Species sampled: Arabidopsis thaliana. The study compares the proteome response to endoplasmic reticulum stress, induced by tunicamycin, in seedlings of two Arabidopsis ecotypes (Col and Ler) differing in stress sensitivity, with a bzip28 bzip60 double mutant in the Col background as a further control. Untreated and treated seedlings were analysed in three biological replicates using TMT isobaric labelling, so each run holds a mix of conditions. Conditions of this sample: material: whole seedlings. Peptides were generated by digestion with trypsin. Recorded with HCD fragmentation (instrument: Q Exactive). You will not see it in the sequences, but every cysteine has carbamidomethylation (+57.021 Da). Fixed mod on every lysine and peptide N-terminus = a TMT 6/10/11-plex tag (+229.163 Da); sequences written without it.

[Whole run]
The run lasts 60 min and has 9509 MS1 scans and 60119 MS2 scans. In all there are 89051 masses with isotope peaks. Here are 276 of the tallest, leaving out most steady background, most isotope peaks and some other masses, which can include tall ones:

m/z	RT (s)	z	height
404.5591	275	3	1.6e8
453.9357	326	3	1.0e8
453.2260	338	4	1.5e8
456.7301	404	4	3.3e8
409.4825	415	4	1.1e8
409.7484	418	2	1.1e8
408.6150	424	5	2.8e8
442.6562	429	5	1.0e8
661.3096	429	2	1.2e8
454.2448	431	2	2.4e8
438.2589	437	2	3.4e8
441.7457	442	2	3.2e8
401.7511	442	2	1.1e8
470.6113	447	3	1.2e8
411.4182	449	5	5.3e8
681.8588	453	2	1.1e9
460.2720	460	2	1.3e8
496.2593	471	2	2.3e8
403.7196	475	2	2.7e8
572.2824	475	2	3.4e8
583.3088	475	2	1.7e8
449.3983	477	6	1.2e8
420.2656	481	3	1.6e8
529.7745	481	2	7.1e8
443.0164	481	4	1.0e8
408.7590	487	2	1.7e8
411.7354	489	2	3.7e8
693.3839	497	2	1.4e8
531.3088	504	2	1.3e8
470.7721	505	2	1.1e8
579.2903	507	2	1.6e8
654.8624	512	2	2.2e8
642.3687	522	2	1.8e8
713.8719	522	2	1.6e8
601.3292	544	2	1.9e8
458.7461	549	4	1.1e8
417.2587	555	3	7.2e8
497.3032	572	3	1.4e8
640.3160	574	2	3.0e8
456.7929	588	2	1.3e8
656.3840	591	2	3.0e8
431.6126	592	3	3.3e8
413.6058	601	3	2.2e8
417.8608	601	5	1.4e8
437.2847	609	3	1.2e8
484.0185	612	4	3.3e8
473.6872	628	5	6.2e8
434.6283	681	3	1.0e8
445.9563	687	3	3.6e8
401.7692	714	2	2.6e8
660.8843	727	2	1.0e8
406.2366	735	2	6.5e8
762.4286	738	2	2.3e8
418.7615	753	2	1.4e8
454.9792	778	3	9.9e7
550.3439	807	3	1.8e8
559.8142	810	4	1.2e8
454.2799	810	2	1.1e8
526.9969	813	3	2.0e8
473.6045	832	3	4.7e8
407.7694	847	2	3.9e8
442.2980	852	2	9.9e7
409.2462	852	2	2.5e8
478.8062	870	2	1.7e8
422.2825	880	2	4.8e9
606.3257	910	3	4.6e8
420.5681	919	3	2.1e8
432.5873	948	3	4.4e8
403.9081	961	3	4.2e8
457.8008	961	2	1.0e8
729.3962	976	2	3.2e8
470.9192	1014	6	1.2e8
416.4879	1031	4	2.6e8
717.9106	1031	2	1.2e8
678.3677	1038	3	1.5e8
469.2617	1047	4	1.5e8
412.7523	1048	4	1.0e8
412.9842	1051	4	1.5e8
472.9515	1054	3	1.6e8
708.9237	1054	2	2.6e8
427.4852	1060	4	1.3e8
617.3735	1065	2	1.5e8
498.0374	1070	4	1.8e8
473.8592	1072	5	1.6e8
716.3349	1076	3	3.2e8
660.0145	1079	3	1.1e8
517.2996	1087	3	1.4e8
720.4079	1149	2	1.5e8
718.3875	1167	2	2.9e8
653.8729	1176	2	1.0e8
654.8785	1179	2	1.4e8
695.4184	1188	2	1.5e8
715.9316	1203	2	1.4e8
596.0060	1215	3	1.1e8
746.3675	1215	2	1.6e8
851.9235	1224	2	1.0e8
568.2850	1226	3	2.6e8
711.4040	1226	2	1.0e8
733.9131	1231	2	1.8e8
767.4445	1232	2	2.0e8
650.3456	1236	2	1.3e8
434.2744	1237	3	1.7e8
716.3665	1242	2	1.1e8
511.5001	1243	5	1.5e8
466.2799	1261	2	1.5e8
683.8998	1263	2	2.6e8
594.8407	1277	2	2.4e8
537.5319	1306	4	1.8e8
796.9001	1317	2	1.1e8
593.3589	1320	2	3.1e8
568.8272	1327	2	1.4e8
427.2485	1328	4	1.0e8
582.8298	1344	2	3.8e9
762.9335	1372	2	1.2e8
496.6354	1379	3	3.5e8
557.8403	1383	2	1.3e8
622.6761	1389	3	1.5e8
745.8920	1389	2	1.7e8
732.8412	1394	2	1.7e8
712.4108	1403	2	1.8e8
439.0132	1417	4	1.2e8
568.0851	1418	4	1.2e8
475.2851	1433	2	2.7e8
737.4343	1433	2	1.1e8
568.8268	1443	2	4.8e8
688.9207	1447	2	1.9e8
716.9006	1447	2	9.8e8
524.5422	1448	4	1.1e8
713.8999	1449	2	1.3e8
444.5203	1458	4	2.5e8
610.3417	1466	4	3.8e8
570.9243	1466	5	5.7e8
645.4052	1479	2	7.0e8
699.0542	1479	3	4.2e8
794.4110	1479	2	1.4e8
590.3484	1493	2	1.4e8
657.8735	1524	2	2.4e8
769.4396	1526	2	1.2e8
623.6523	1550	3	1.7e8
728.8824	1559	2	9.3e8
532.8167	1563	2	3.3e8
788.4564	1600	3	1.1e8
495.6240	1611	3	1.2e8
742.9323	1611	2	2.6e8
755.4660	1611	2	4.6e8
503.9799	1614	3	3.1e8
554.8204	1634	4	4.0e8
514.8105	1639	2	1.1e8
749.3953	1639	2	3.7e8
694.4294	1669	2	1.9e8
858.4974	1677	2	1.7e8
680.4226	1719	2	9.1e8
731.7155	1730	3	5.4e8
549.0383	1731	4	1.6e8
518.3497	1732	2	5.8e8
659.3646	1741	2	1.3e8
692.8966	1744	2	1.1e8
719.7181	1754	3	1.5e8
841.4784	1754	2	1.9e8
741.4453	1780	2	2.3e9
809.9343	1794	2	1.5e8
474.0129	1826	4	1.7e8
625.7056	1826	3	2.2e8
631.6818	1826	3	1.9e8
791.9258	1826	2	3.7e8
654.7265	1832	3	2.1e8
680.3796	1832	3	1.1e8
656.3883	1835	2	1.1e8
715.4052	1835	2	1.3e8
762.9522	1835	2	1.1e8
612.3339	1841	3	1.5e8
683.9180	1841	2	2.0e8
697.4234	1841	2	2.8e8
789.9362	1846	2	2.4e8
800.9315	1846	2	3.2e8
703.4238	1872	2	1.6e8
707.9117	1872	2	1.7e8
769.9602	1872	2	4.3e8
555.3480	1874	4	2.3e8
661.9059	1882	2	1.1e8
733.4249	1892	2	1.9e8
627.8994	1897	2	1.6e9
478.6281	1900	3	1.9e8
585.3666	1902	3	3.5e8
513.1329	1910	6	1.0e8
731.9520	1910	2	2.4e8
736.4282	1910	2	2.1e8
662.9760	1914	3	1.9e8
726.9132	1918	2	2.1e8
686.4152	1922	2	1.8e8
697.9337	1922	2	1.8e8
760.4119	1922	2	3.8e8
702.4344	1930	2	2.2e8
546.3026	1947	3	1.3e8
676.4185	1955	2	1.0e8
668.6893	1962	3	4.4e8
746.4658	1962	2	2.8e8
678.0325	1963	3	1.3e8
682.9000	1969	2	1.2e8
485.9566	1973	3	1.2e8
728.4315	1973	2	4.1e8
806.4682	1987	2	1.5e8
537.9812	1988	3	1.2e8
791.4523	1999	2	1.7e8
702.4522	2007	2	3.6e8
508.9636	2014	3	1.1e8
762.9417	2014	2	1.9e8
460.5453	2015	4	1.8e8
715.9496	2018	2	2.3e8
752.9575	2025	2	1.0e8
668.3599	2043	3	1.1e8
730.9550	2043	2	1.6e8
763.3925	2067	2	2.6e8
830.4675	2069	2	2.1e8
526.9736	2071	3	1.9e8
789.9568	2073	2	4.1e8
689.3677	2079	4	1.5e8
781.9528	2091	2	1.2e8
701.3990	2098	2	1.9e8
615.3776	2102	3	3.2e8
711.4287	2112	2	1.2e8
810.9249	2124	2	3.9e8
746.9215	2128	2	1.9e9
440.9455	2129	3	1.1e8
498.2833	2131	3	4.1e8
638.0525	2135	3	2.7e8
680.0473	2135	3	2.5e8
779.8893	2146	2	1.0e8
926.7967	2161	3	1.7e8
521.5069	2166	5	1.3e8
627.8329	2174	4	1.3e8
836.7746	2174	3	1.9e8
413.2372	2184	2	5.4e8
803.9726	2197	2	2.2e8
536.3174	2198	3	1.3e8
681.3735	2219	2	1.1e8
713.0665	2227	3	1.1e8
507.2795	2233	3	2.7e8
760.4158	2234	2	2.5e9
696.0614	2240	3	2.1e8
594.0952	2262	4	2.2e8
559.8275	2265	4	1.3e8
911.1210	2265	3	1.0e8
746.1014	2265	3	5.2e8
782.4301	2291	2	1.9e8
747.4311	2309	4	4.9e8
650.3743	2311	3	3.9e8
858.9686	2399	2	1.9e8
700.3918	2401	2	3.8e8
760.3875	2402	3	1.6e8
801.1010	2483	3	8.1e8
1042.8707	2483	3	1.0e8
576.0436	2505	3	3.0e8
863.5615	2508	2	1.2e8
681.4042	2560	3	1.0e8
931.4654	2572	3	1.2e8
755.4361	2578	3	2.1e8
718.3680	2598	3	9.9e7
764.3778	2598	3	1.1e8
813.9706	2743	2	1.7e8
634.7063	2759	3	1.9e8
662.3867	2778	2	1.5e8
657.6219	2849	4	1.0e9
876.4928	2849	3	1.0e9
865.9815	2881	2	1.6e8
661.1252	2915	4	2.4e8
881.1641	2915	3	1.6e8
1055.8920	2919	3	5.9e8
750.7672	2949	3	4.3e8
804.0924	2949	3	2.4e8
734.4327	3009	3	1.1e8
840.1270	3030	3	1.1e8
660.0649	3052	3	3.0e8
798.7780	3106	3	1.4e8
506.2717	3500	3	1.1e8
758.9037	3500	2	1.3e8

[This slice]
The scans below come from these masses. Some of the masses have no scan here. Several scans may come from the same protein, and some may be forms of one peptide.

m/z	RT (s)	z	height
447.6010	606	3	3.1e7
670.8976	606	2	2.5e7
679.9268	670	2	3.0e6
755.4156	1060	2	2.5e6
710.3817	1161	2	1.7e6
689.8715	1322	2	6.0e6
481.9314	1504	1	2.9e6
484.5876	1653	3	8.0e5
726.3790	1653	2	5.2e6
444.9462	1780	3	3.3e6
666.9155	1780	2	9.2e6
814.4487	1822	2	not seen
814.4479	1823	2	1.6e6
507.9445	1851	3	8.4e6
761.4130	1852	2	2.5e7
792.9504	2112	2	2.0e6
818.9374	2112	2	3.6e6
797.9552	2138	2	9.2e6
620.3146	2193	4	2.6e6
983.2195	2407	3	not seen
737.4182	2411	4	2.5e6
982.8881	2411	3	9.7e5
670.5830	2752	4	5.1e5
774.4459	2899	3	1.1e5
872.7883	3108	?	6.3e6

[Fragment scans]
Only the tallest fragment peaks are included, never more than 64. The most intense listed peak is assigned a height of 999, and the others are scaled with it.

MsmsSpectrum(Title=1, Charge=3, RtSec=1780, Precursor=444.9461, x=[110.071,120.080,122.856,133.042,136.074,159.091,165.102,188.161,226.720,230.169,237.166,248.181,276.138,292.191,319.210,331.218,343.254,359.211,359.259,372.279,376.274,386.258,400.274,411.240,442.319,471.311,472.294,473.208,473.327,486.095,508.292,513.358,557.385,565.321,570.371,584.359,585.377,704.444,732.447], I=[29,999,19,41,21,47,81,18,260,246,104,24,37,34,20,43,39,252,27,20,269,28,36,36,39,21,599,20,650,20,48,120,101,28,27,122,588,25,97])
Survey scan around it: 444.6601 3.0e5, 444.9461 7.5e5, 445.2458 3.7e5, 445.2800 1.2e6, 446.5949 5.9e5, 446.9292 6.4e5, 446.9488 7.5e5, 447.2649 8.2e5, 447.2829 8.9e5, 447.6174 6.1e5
Annotated peaks: imm. F (120.080) | y2 (473.327) | b2 (472.294) | b3 (585.377) | y1 (376.274) | b1 (359.211) | whole tag (230.169) | y3-NH3 (584.359) | y2^2+ (237.166) | a3 (557.385) | b4 (732.447) | a1 (331.218) | FQ internal (276.138) | a4 (704.444)
Proposed peptide: ELIFQPK [very likely, 90%]

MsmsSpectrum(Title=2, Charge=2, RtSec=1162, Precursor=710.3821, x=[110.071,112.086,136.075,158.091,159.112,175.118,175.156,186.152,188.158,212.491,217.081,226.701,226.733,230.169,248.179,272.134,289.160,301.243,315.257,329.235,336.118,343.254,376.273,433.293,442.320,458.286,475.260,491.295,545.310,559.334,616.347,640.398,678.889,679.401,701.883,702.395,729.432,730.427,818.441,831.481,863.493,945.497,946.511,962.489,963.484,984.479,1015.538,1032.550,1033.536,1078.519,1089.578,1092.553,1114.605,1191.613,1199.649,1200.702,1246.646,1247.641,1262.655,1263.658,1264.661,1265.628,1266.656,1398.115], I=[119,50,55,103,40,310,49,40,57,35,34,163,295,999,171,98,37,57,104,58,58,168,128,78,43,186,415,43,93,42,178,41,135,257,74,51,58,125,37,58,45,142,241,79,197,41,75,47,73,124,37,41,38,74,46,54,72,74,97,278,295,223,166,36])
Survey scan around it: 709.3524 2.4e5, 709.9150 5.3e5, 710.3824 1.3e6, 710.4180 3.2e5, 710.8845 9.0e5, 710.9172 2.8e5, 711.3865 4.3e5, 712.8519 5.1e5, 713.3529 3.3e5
Annotated peaks: whole tag (230.169) | y4 (475.260) | y1 (175.118) | b2 (458.286) | b4 (616.347) | b1 (343.254) | b7 (945.497) | a1 (315.257) | y1-NH3 (158.091) | y2-NH3 (272.134) | b3 (545.310) | y9 (962.489) | b5 (729.432) | imm. R-NH3 (112.086) | b8 (1032.550) | y2 (289.160)
Proposed peptide: IDSALTDSVNR [near certain, 99%]

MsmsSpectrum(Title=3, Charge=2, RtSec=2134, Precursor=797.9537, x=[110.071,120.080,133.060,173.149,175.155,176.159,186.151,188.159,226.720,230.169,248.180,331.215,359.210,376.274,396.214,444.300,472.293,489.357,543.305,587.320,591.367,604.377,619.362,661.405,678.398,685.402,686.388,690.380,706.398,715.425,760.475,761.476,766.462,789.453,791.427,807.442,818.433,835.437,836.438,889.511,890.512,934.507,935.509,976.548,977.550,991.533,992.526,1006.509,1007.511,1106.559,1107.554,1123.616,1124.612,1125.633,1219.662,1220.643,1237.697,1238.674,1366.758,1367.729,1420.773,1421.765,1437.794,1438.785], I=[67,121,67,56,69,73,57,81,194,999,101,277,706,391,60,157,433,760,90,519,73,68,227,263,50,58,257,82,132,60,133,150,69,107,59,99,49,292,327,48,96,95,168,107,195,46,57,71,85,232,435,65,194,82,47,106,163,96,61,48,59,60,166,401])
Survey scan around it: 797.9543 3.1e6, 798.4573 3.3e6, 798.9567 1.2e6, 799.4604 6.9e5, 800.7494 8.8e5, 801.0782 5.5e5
Annotated peaks: whole tag (230.169) | y2 (489.357) | b1 (359.210) | b2 (472.293) | y1 (376.274) | b5 (835.437) | a1 (331.215) | y4 (661.405) | b8 (1106.559) | b3 (619.362) | a2 (444.300) | y5 (760.475) | b4 (706.398) | imm. F (120.080) | precursor-NH3^2+ (789.453) | y7 (976.548) | a5 (807.442) | b6 (934.507) | a3 (591.367) | y3 (604.377) | y8 (1123.616) | b7 iso1 (992.526) | a4 (678.398) | y6 (889.511) | b7 (991.533)
Proposed peptide: ELFSEVGDLK [near certain, 99%]

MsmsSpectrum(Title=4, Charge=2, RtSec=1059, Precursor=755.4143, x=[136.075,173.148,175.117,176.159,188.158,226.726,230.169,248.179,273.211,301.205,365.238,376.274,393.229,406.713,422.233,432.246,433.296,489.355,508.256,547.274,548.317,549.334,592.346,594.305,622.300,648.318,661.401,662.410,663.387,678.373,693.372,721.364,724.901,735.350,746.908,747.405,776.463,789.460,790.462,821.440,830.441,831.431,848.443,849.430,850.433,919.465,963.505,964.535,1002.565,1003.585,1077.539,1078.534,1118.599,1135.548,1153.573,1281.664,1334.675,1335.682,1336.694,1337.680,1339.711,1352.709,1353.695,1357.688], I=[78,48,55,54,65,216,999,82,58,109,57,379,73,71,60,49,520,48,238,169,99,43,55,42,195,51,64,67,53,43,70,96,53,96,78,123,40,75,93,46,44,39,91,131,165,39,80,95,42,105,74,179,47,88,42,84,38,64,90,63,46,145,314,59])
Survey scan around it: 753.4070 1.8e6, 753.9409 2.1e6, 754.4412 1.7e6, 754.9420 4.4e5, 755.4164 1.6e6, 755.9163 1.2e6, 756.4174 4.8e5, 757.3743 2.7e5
Annotated peaks: whole tag (230.169) | y2 (433.296) | y1 (376.274) | b2 (508.256) | b3 (622.300) | b5 (849.430) | precursor-NH3^2+ iso1 (747.405) | y3 (548.317) | b4 (721.364) | imm. Y (136.075) | precursor-NH3^2+ (746.908) | y5 (789.460) | b7 (1077.539) | b1 (393.229) | a4 (693.372) | y4 (661.401) | a1 (365.238) | a5 (821.440) | a3 (594.305) | y7 (1002.565)
Proposed peptide: YN[Deamidated]NVQLDGK [very likely, 85%]; YNDVQLDGK [long shot, 10%]
The fragments do not clearly separate these candidates.

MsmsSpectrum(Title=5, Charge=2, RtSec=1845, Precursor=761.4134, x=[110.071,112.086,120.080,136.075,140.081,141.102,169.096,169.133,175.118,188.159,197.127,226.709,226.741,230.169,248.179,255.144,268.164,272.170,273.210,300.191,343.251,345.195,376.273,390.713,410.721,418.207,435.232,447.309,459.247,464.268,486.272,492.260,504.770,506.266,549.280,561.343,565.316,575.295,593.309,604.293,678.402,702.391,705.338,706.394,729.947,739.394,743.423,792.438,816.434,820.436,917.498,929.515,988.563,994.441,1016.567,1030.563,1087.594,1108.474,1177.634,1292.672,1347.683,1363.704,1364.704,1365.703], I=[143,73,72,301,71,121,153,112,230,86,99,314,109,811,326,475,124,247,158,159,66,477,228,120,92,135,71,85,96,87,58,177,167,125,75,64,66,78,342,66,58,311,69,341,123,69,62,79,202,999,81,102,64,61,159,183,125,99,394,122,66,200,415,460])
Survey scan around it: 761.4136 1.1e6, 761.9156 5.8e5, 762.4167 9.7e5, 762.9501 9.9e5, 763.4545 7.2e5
Annotated peaks: b5 (820.436) | whole tag (230.169) | b1 (345.195) | y2-NH3 (255.144) | y10 (1177.634) | b3 (593.309) | b4 (706.394) | y6 (702.391) | imm. Y (136.075) | y2 (272.170) | y1 (175.118) | y7 (816.434) | y9 (1030.563) | b2 (492.260) | b7 (1016.567) | y3-NH3 (418.207) | y4 (506.266) | b8 (1087.594) | PVA internal (268.164) | PV-CO internal (169.133) | y8 (929.515) | PV internal (197.127) | a2 (464.268) | b6 (917.498) | a5 (792.438) | b3-H2O (575.295) | imm. R-NH3 (112.086) | imm. F (120.080) | y3 (435.232) | a3 (565.316) | a7 (988.563) | a4 (678.402)
Proposed peptide: DFTLNPVAYPR [near certain, 99%]

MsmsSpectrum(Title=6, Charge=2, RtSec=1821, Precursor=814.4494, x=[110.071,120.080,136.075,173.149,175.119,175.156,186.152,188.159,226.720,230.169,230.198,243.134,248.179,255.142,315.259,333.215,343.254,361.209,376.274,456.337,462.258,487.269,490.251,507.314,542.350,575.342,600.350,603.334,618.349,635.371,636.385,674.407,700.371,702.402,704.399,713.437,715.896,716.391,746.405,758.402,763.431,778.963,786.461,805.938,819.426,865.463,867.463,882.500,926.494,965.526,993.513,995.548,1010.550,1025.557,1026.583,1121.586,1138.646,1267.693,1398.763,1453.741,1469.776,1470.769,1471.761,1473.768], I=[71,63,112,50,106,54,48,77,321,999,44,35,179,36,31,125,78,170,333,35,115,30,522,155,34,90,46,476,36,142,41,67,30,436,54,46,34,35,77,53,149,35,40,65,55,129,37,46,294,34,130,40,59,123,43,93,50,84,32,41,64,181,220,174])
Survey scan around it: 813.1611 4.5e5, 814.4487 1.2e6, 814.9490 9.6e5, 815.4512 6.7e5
Annotated peaks: whole tag (230.169) | b2 (490.251) | b3 (603.334) | b4 (702.402) | y1 (376.274) | y5 (926.494) | b1 (361.209) | y2 (507.314) | y4 (763.431) | y3 (635.371) | b6 (993.513) | b5 (865.463) | a1 (333.215) | y6 (1025.557) | a2 (462.258) | imm. Y (136.075) | b7 (1121.586) | a3 (575.342) | y8 (1267.693) | y4-NH3 (746.405) | a4 (674.407) | precursor-NH3^2+ (805.938) | y7 (1138.646) | y3 iso1 (636.385) | y3-NH3 (618.349) | EL internal (243.134) | a6 (965.526)
Proposed peptide: MELVYQQMK [near certain, 99%]

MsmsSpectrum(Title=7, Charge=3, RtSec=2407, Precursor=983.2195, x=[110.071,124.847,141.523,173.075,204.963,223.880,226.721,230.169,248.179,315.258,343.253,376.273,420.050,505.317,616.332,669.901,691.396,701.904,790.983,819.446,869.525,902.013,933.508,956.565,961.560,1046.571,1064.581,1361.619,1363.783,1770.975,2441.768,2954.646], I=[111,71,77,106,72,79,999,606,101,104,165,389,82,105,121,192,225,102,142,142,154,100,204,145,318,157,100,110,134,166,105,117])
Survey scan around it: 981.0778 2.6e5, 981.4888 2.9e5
Annotated peaks: whole tag (230.169) | y1 (376.273) | precursor-CH4SO^3+ (961.560) | y3 (691.396) | y5 (933.508) | y14 (1770.975) | b1 (343.253) | y6 (1046.571) | b5 (819.446) | y2 (505.317) | a1 (315.258) | b8^2+ (701.904)
Proposed peptide: ISLM[Oxidation]EKPELGAASVLNQWEK via the M+1 peak [near certain, 99%]

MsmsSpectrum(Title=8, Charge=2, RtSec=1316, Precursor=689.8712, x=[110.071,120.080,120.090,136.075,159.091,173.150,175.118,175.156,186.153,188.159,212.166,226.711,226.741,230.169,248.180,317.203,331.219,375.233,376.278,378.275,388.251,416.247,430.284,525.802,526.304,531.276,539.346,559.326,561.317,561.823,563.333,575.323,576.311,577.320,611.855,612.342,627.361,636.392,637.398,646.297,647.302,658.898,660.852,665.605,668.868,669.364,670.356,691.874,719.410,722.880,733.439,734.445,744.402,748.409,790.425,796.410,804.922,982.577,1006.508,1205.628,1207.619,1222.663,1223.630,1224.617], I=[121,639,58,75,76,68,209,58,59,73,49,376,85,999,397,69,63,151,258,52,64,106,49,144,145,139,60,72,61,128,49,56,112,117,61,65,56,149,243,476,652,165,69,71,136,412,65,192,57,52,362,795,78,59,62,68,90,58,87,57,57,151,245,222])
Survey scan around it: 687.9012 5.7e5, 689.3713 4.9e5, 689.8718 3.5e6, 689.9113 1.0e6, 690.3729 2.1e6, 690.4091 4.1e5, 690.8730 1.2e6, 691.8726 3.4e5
Annotated peaks: whole tag (230.169) | b3 (646.297) | y4 (733.439) | y1 (376.278) | y3 (636.392) | b2 (531.276) | b1 (416.247) | imm. W (159.091) | imm. Y (136.075) | a1 (388.251) | y2 (539.346)
Proposed peptide: WDDPPYK [near certain, 99%]

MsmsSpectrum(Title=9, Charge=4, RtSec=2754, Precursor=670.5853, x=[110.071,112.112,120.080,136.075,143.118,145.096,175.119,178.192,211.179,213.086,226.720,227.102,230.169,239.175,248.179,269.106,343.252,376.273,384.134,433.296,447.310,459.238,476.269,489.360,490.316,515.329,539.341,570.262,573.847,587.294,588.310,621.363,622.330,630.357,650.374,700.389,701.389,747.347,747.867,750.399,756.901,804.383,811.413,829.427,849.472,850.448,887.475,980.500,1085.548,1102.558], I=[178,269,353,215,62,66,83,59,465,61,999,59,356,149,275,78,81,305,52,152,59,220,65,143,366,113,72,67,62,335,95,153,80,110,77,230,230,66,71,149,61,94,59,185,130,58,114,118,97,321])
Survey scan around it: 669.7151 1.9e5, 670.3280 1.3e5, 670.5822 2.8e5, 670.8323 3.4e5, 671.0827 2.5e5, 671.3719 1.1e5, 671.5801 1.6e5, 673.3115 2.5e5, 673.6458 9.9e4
Annotated peaks: y3 (490.316) | whole tag (230.169) | imm. F (120.080) | b3 (587.294) | y1 (376.273) | b4 (700.389) | b2 (459.238) | b5 (829.427) | imm. H (110.071) | y4 (621.363) | y2 (433.296) | y5 (750.399) | y6 (849.472) | y7 (980.500) | b3-NH3 (570.262) | b5-H2O (811.413) | DHM internal (384.134)
Proposed peptide: NDQLETAEGLFDHMVEMGGK [very likely, 90%]

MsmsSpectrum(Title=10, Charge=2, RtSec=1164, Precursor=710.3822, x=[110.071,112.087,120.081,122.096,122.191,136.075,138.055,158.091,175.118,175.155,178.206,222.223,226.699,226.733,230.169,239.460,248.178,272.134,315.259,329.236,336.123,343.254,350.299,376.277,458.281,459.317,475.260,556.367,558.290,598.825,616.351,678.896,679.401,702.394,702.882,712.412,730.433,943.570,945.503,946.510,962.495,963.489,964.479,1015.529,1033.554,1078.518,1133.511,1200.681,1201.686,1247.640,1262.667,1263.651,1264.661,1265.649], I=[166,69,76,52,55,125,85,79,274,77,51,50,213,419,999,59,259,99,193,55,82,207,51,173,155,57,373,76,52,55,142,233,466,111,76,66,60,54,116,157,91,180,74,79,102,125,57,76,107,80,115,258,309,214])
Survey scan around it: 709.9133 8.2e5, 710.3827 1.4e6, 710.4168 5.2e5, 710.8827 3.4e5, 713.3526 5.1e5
The same precursor as scan 2 and at about the same time. The peaks in common include that scan's b1, b2, b4, b7, y1, y4 and y9.
Annotated peaks: whole tag (230.169) | y4 (475.260) | y1 (175.118) | b1 (343.254) | a1 (315.259) | b2 (458.281) | b4 (616.351) | b7 (945.503) | y2-NH3 (272.134) | y9 (962.495) | y1-NH3 (158.091) | imm. R-NH3 (112.087)
Proposed peptide: IDSALTDSVNR [near certain, 99%]

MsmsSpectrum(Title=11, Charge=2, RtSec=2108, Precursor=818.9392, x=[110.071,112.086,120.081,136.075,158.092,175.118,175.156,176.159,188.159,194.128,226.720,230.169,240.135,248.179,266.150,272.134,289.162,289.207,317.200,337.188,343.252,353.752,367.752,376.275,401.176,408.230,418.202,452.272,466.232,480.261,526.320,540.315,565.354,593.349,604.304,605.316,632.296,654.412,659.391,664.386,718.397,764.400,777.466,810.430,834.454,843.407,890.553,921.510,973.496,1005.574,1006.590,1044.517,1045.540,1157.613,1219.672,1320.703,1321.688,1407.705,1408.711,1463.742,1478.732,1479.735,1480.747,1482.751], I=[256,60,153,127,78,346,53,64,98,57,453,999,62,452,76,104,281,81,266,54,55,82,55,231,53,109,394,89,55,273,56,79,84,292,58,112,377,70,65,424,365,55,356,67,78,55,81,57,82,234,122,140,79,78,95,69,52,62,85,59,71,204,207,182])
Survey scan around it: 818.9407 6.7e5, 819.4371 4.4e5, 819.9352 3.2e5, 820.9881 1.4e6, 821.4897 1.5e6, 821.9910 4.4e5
Annotated peaks: whole tag (230.169) | b4 (664.386) | y3 (418.202) | y5 (632.296) | b5 (777.466) | y1 (175.118) | b3 (593.349) | y2 (289.162) | b2 (480.261) | b1 (317.200) | b7 (1005.574) | y9 (1044.517) | imm. Y (136.075) | b7 iso1 (1006.590) | y2-NH3 (272.134) | b9 (1219.672) | a2 (452.272) | a3 (565.354) | y8 (973.496) | a1 (289.207) | b6 (890.553) | y1-NH3 (158.092) | y10 (1157.613) | precursor-NH3^2+ (810.430) | imm. R-NH3 (112.086) | y3-NH3 (401.176)
Proposed peptide: SYLALIDVDENR [near certain, 99%]

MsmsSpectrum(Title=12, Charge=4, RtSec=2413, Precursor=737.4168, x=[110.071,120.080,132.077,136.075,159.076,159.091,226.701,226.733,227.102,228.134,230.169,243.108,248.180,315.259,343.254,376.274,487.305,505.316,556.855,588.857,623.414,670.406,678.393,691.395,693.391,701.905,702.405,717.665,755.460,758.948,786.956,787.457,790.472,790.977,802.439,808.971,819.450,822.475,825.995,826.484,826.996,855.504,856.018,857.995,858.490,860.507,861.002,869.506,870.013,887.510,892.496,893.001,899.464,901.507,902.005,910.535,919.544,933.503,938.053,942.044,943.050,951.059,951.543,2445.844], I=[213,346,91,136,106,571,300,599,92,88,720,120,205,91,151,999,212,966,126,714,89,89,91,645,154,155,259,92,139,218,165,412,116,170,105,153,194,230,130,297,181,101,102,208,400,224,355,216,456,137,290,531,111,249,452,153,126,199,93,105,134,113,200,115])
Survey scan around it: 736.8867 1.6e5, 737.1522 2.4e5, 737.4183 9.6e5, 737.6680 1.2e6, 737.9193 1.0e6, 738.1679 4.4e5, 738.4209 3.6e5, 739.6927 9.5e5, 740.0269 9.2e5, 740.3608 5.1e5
Annotated peaks: y1 (376.274) | y2 (505.316) | whole tag (230.169) | b6^2+ (588.857) | y3 (691.395) | imm. W (159.091) | b13-NH3^2+ (893.001) | b13^2+ iso1 (902.005) | b12^2+ iso1 (858.490) | b13-H2O^2+ (892.496) | b8^2+ iso1 (702.405) | b13^2+ (901.507) | b11^2+ (822.475) | y2-H2O (487.305) | b12^2+ (857.995) | y5 (933.503) | b5 (819.450) | b10^2+ (786.956) | b8^2+ (701.905) | b8-NH3^2+ (693.391) | b1 (343.254) | b5-CH4SO (755.460) | NQ internal (243.108) | AS internal (159.076) | y4-NH3 (802.439) | b14-H2O^2+ (942.044) | PE internal (227.102) | a1 (315.259) | LN internal (228.134)
Proposed peptide: ISLM[Oxidation]EKPELGAASVLNQWEK [near certain, 99%]

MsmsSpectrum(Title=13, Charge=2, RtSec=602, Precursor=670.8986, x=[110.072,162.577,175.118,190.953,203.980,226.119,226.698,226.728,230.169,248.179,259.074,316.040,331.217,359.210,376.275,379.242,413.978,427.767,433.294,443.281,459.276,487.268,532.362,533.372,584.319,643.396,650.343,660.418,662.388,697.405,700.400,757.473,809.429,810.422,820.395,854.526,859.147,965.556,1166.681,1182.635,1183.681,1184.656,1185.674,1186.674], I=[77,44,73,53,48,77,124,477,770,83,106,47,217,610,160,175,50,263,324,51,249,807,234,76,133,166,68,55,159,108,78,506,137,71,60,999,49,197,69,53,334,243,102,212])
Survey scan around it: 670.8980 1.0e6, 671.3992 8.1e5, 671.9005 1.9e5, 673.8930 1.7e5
Annotated peaks: y6 (854.526) | b2 (487.268) | whole tag (230.169) | b1 (359.210) | y5 (757.473) | y2 (433.294) | y6^2+ (427.767) | a2 (459.276) | y3 (532.362) | a1 (331.217) | y5^2+ (379.242) | y4-NH3 (643.396) | y1 (376.275) | precursor-NH3^2+ (662.388) | b5 (809.429) | b3 (584.319) | QP internal (226.119) | y3 iso1 (533.372) | b5 iso1 (810.422) | y4 (660.418)
Proposed peptide: EQPPQVGK [near certain, 99%]

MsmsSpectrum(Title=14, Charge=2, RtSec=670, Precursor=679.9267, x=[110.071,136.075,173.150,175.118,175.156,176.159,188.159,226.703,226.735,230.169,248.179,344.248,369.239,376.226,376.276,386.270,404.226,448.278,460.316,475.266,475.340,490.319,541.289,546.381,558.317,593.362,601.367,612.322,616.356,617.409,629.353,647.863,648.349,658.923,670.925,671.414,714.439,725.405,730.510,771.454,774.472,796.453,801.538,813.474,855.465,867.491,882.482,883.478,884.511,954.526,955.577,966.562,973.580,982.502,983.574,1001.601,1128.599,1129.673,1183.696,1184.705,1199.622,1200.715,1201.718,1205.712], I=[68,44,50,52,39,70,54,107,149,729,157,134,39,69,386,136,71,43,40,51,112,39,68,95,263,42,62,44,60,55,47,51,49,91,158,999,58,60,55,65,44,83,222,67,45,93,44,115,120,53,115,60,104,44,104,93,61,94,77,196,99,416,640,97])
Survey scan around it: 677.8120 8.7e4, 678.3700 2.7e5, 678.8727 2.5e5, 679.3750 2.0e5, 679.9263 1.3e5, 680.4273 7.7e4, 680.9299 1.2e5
Annotated peaks: precursor-NH3^2+ (671.414) | whole tag (230.169) | y1 (376.276) | b3 (558.317) | y6 (801.538) | precursor-H2O^2+ (670.925) | b1 (386.270) | b7 (884.511) | y8-H2O (955.577) | y2 (475.340) | b8 (983.574) | y8 (973.580) | y3 (546.381) | b7-NH3 (867.491) | b6-NH3 (796.453) | b3-NH3 (541.289) | b6 (813.474) | a4 (601.367) | b5-NH3 (725.405) | b8-NH3 (966.562) | y5 (730.510) | y4 (617.409) | b4 (629.353) | b4-NH3 (612.322)
Proposed peptide: RGDALAAVK [near certain, 99%]

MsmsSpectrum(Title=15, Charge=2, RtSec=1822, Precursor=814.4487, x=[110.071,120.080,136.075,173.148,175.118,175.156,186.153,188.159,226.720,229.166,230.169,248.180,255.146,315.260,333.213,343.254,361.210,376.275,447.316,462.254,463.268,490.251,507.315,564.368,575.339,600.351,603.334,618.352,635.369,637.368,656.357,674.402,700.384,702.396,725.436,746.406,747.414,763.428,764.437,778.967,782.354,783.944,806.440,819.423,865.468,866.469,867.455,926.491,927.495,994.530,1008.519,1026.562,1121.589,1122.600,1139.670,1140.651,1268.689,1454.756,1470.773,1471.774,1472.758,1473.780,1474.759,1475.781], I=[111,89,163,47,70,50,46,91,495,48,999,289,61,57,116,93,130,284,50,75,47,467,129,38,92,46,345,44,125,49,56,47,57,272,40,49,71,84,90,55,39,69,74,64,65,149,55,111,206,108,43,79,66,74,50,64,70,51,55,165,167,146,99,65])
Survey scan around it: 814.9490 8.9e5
Same precursor as scan 6 and at about the same time. Shared peaks include scan 6's b4, b5, b7, y1, y2, y3, y4 and y5.
Annotated peaks: whole tag (230.169) | b2 (490.251) | b3 (603.334) | y1 (376.275) | b4 (702.396) | imm. Y (136.075) | b1 (361.210) | y2 (507.315) | y3 (635.369) | a1 (333.213) | y5 (926.491) | a3 (575.339) | y4 (763.428) | a2 (462.254) | b7 iso1 (1122.600) | b7 (1121.589) | b5 (865.468) | y4-NH3 (746.406) | a4 (674.402) | y3-NH3 (618.352) | y6-NH3 (1008.519)
Proposed peptide: MELVYQQMK [near certain, 99%]

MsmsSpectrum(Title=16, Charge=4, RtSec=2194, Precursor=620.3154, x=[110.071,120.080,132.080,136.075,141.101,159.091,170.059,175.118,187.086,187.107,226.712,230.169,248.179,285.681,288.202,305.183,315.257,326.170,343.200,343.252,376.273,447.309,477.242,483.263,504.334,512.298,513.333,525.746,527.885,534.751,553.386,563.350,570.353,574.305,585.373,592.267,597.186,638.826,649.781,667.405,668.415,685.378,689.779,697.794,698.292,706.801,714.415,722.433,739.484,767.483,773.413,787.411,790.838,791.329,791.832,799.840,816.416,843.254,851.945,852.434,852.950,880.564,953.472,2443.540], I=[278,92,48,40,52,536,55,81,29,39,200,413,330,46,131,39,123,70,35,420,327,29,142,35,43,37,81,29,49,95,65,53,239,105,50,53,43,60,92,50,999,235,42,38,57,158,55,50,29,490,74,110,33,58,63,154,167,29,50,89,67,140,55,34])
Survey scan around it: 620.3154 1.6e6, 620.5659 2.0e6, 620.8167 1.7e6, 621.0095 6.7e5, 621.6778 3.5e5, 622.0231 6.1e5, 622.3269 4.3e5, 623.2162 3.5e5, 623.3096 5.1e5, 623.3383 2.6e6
Annotated peaks: b4 (668.415) | imm. W (159.091) | b5 (767.483) | b1 (343.252) | whole tag (230.169) | y1 (376.273) | imm. H (110.071) | y3 (570.353) | y4 (685.378) | y5 (816.416) | y10^2+ (706.801) | y11^2+ (799.840) | y6^2+ (477.242) | b6 (880.564) | a1 (315.257) | y7^2+ (534.751) | y9^2+ (649.781) | y2 (513.333) | PLD internal (326.170) | b3 (553.386) | y11-NH3^2+ iso1 (791.832) | y11-NH3^2+ (791.329) | y10-NH3^2+ (698.292) | y6 (953.472) | y8^2+ (592.267) | y3^2+ (285.681) | y10-H2O^2+ (697.794) | y11-H2O^2+ (790.838) | a5 (739.484) | y7-H2O^2+ (525.746)
Proposed peptide: IPLDVIWNDDDHMDGHK [near certain, 99%]

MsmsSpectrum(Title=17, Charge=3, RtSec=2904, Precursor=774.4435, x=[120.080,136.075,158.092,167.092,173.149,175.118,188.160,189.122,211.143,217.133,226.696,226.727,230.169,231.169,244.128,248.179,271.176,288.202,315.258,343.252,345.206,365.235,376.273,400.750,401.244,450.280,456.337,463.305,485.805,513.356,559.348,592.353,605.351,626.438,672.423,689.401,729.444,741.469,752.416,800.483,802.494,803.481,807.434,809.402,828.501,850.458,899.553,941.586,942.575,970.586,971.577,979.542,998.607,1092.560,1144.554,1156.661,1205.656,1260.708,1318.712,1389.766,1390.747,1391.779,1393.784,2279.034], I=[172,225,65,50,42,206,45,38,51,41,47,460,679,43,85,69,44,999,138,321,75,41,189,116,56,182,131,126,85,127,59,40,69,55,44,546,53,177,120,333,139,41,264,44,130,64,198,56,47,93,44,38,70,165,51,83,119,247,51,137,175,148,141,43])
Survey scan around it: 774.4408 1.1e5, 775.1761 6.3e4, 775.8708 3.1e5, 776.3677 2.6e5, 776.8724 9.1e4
Annotated peaks: whole tag (230.169) | y4 (689.401) | b6 (800.483) | imm. Y (136.075) | b7 (899.553) | y1 (376.273) | y5 (802.494) | y2 (463.305) | y12-H2O^2+ (752.416) | b8 (970.586) | b10 (1156.661) | y4^2+ (345.206) | b3 (559.348) | b5 (729.444) | b4 (672.423) | b8 iso1 (971.577) | whole tag iso1 (231.169) | y3 (592.353)
Proposed peptide: VVMLGAVAGEYSLLPESK [near certain, 99%]

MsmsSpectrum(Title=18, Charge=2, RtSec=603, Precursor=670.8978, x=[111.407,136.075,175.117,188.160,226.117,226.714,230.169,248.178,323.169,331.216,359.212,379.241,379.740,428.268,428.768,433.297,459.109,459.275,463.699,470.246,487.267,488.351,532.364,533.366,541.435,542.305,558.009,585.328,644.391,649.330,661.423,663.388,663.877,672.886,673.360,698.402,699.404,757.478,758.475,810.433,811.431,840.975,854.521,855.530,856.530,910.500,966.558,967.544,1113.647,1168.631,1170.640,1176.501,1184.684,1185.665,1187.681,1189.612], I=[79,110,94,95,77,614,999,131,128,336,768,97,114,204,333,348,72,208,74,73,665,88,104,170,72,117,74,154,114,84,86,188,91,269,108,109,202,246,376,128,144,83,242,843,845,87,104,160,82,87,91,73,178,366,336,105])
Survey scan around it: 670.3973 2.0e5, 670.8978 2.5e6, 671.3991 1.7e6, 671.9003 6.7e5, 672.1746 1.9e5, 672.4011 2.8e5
Same precursor as scan 13 and at about the same time. Recurring here: that scan's b1, b2, y2, y3, y5, y5^2+ and y6.
Annotated peaks: whole tag (230.169) | b1 (359.212) | b2 (487.267) | y2 (433.297) | a1 (331.216) | y5 (757.478) | y6 (854.521) | a2 (459.275) | QPP internal (323.169) | y3 (532.364) | y5^2+ (379.241) | b2-NH3 (470.246)
Proposed peptide: EQPPQVGK [near certain, 99%]

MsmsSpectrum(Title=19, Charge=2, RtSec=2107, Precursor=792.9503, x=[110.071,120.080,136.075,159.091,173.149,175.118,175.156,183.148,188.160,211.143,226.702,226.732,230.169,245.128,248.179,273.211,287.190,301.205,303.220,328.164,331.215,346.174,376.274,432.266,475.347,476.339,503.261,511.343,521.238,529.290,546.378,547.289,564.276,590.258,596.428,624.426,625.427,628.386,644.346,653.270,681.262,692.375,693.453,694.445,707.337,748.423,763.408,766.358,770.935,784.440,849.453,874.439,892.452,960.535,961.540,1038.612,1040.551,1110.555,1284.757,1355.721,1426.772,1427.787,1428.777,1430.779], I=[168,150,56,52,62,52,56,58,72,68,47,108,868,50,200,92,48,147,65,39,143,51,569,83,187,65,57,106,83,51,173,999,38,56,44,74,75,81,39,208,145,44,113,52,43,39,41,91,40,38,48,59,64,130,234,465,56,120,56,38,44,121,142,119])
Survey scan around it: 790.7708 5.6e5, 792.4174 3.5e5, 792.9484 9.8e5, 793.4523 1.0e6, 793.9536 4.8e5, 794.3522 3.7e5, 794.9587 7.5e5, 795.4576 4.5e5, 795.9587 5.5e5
Annotated peaks: b3 (547.289) | whole tag (230.169) | y1 (376.274) | y7 (1038.612) | y2 (475.347) | y3 (546.378) | imm. F (120.080) | b1 (331.215) | b8 (1110.555) | y4 (693.453) | b2 (432.266) | a1 (303.220) | b6 (892.452) | b6-H2O (874.439) | y4 iso1 (694.445) | PFT internal (346.174) | b3-H2O (529.290) | PF internal (245.128) | PFT-H2O internal (328.164) | b4 (644.346) | PFTFA internal (564.276) | precursor-NH3^2+ (784.440)
Proposed peptide: TTDPFTFAVK [near certain, 99%]

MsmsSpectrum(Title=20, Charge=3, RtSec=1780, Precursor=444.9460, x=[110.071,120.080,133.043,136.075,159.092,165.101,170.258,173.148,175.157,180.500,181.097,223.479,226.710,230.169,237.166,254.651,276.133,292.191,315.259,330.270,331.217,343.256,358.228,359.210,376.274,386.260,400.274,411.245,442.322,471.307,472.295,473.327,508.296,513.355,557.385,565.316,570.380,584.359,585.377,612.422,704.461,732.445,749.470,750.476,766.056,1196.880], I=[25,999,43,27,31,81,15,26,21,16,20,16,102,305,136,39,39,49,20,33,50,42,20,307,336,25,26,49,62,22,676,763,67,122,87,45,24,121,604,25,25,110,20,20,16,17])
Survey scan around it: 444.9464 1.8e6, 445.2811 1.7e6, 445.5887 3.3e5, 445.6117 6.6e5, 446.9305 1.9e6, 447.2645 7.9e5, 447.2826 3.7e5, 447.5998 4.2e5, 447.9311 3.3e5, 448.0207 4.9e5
The same precursor as scan 1 and at about the same time. The peaks in common include scan 1's b1, b2, b3, b4, y1, y2 and y2^2+.
Annotated peaks: imm. F (120.080) | y2 (473.327) | b2 (472.295) | b3 (585.377) | y1 (376.274) | b1 (359.210) | whole tag (230.169) | y2^2+ (237.166) | y3-NH3 (584.359) | b4 (732.445) | a3 (557.385) | a1 (331.217) | FQ internal (276.133)
Proposed peptide: ELIFQPK [very likely, 90%]

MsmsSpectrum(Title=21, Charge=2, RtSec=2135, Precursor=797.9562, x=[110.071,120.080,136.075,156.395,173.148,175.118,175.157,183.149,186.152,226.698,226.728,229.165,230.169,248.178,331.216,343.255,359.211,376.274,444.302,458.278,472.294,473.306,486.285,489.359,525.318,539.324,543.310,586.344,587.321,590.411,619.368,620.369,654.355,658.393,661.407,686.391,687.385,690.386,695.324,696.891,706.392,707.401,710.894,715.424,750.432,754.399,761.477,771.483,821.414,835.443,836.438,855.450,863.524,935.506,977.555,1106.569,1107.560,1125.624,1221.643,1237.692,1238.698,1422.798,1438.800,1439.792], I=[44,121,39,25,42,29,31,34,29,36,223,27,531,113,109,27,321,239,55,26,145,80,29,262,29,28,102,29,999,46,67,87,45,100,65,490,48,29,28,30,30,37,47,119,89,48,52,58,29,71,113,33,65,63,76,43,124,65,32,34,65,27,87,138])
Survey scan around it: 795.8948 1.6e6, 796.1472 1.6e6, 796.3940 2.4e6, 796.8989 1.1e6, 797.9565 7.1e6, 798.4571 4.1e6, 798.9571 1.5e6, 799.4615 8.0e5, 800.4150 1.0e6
The same precursor as scan 3 and at about the same time. Recurring here: that scan's b2, b3, b4, b5, b8, y1, y2 and y4.
Annotated peaks: whole tag (230.169) | b1 (359.211) | y2 (489.359) | y1 (376.274) | b2 (472.294) | imm. F (120.080) | a1 (331.216) | b5 (835.443) | b3 (619.368) | y4 (661.407) | a2 (444.302) | b8 (1106.569) | b4 (706.392)
Proposed peptide: ELFSEVGDLK [near certain, 99%]

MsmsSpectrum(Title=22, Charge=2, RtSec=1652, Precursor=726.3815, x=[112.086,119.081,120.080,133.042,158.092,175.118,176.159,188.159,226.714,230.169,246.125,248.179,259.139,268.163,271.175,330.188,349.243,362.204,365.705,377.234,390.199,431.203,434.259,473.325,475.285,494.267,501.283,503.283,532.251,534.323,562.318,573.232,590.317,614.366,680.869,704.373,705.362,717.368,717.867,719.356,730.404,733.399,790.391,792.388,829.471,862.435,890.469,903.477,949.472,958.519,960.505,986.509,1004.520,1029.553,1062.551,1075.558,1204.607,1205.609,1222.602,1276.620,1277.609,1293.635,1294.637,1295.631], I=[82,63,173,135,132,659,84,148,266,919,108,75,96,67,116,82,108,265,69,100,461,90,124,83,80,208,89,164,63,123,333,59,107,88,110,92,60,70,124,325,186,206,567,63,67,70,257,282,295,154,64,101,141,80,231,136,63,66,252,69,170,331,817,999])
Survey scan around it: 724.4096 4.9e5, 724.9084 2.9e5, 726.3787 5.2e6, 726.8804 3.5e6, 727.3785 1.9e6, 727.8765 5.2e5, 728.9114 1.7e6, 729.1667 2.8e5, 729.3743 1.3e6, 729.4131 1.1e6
Annotated peaks: whole tag (230.169) | y1 (175.118) | b5 (790.391) | b1 (390.199) | a3 (562.318) | b4 (719.356) | y8 (949.472) | b6 (903.477) | a1 (362.204) | y9 (1062.551) | y6 (733.399) | b2 (503.283) | b7 (1004.520) | imm. C(cam) (133.042) | y1-NH3 (158.092) | precursor-NH3^2+ (717.867) | y2-NH3 (271.175) | b3 (590.317) | b7-H2O (986.509) | y3-NH3 (431.203) | imm. R-NH3 (112.086) | a2 (475.285) | y7 (862.435) | precursor-H2O^2+ (717.368) | y4-NH3 (532.251)
Proposed peptide: CISEALTCLR [near certain, 99%]

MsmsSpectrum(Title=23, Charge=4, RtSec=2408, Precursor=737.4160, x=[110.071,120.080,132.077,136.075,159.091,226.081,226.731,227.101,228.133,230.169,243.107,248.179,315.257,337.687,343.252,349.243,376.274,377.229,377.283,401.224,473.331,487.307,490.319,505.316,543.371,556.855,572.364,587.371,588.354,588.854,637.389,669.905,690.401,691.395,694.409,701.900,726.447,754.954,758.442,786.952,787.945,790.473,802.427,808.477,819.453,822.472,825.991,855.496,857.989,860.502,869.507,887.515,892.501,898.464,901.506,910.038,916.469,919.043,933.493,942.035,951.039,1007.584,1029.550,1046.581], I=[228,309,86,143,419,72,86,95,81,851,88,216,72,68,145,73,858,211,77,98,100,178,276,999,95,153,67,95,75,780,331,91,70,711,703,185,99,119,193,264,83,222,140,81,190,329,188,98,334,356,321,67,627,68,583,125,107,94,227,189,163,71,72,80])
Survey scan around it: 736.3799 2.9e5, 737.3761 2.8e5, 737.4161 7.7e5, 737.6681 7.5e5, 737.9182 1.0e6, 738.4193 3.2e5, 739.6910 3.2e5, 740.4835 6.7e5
The same precursor as scan 12 and at about the same time. The peaks in common include that scan's b10^2+, b11^2+, b12^2+, b13^2+, y1, y2, y3 and y5.
Annotated peaks: y2 (505.316) | y1 (376.274) | whole tag (230.169) | b6^2+ (588.854) | y3 (691.395) | b13-H2O^2+ (892.501) | b13^2+ (901.506) | imm. W (159.091) | b12^2+ (857.989) | b11^2+ (822.472) | b10^2+ (786.952) | y5 (933.493) | b9^2+ (758.442) | b14-H2O^2+ (942.035) | b8^2+ (701.900) | y2-H2O (487.307) | b14^2+ (951.039) | b1 (343.252) | y4-NH3 (802.427) | y5-NH3 (916.469) | y4-H2O^2+ (401.224) | PE internal (227.101) | b3 (543.371) | NQ internal (243.107) | LN internal (228.133) | y6 (1046.581) | y1 iso1 (377.283) | a1 (315.257) | y6-NH3 (1029.550) | b15^2+ (1007.584) | b4 (690.401) | y3-NH3^2+ (337.687)
Proposed peptide: ISLM[Oxidation]EKPELGAASVLNQWEK [near certain, 99%]

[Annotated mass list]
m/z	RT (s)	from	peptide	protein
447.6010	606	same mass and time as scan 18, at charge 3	EQPPQVGK	XYL1
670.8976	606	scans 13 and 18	EQPPQVGK	XYL1
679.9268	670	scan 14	RGDALAAVK	ALY2 (or a close relative)
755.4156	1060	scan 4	YN[Deamidated]NVQLDGK	ALY2
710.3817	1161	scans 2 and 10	IDSALTDSVNR	CSI1
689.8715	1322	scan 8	WDDPPYK	XYL1
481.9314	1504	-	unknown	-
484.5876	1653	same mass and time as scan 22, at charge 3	CISEALTCLR	At1g02150
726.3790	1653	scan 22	CISEALTCLR	At1g02150
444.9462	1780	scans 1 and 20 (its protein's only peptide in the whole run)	ELIFQPK	TIM21 (rests on one peptide)
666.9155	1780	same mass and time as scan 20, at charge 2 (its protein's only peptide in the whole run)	ELIFQPK	TIM21 (rests on one peptide)
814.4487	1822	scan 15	MELVYQQMK	At1g02150
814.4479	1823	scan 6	MELVYQQMK	At1g02150
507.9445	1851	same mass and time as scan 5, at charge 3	DFTLNPVAYPR	XYL1
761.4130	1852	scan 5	DFTLNPVAYPR	XYL1
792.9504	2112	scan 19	TTDPFTFAVK	XYL1
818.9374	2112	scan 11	SYLALIDVDENR	At1g02150
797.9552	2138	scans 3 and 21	ELFSEVGDLK	ALY2
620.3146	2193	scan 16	IPLDVIWNDDDHMDGHK	XYL1
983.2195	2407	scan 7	ISLM[Oxidation]EKPELGAASVLNQWEK via the M+1 peak	At1g02150
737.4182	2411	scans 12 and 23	ISLM[Oxidation]EKPELGAASVLNQWEK	At1g02150
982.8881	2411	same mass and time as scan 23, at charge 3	ISLM[Oxidation]EKPELGAASVLNQWEK	At1g02150
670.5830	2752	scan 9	NDQLETAEGLFDHMVEMGGK	At1g02150
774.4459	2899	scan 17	VVMLGAVAGEYSLLPESK	CSI1
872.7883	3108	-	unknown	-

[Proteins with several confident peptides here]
- Scans 2, 10 and 17: 2 peptides of Protein CELLULOSE SYNTHASE INTERACTIVE 1 (CSI1, F4IIM1). These scans cover residues 815-825 and 2118-2135 of its 2150 residues.
- Scans 3, 4, 14 and 21: 3 peptides of THO complex subunit 4B (ALY2, Q8L719). These scans cover residues 126-135, 158-166 and 168-176 of its 292 residues. 1 of the peptides could also come from a close relative.
- Scans 5, 8, 13, 16, 18 and 19: 5 peptides of Alpha-xylosidase 1 (XYL1, Q9S7Y7). These scans cover residues 102-109, 134-143, 320-347 and 482-488 of its 915 residues.
- Scans 6, 7, 9, 11, 12, 15, 22 and 23: 5 peptides of Pentatricopeptide repeat-containing protein At1g02150 (At1g02150, Q8LPS6). These scans cover residues 73-92, 258-266, 393-412, 430-439 and 490-501 of its 524 residues.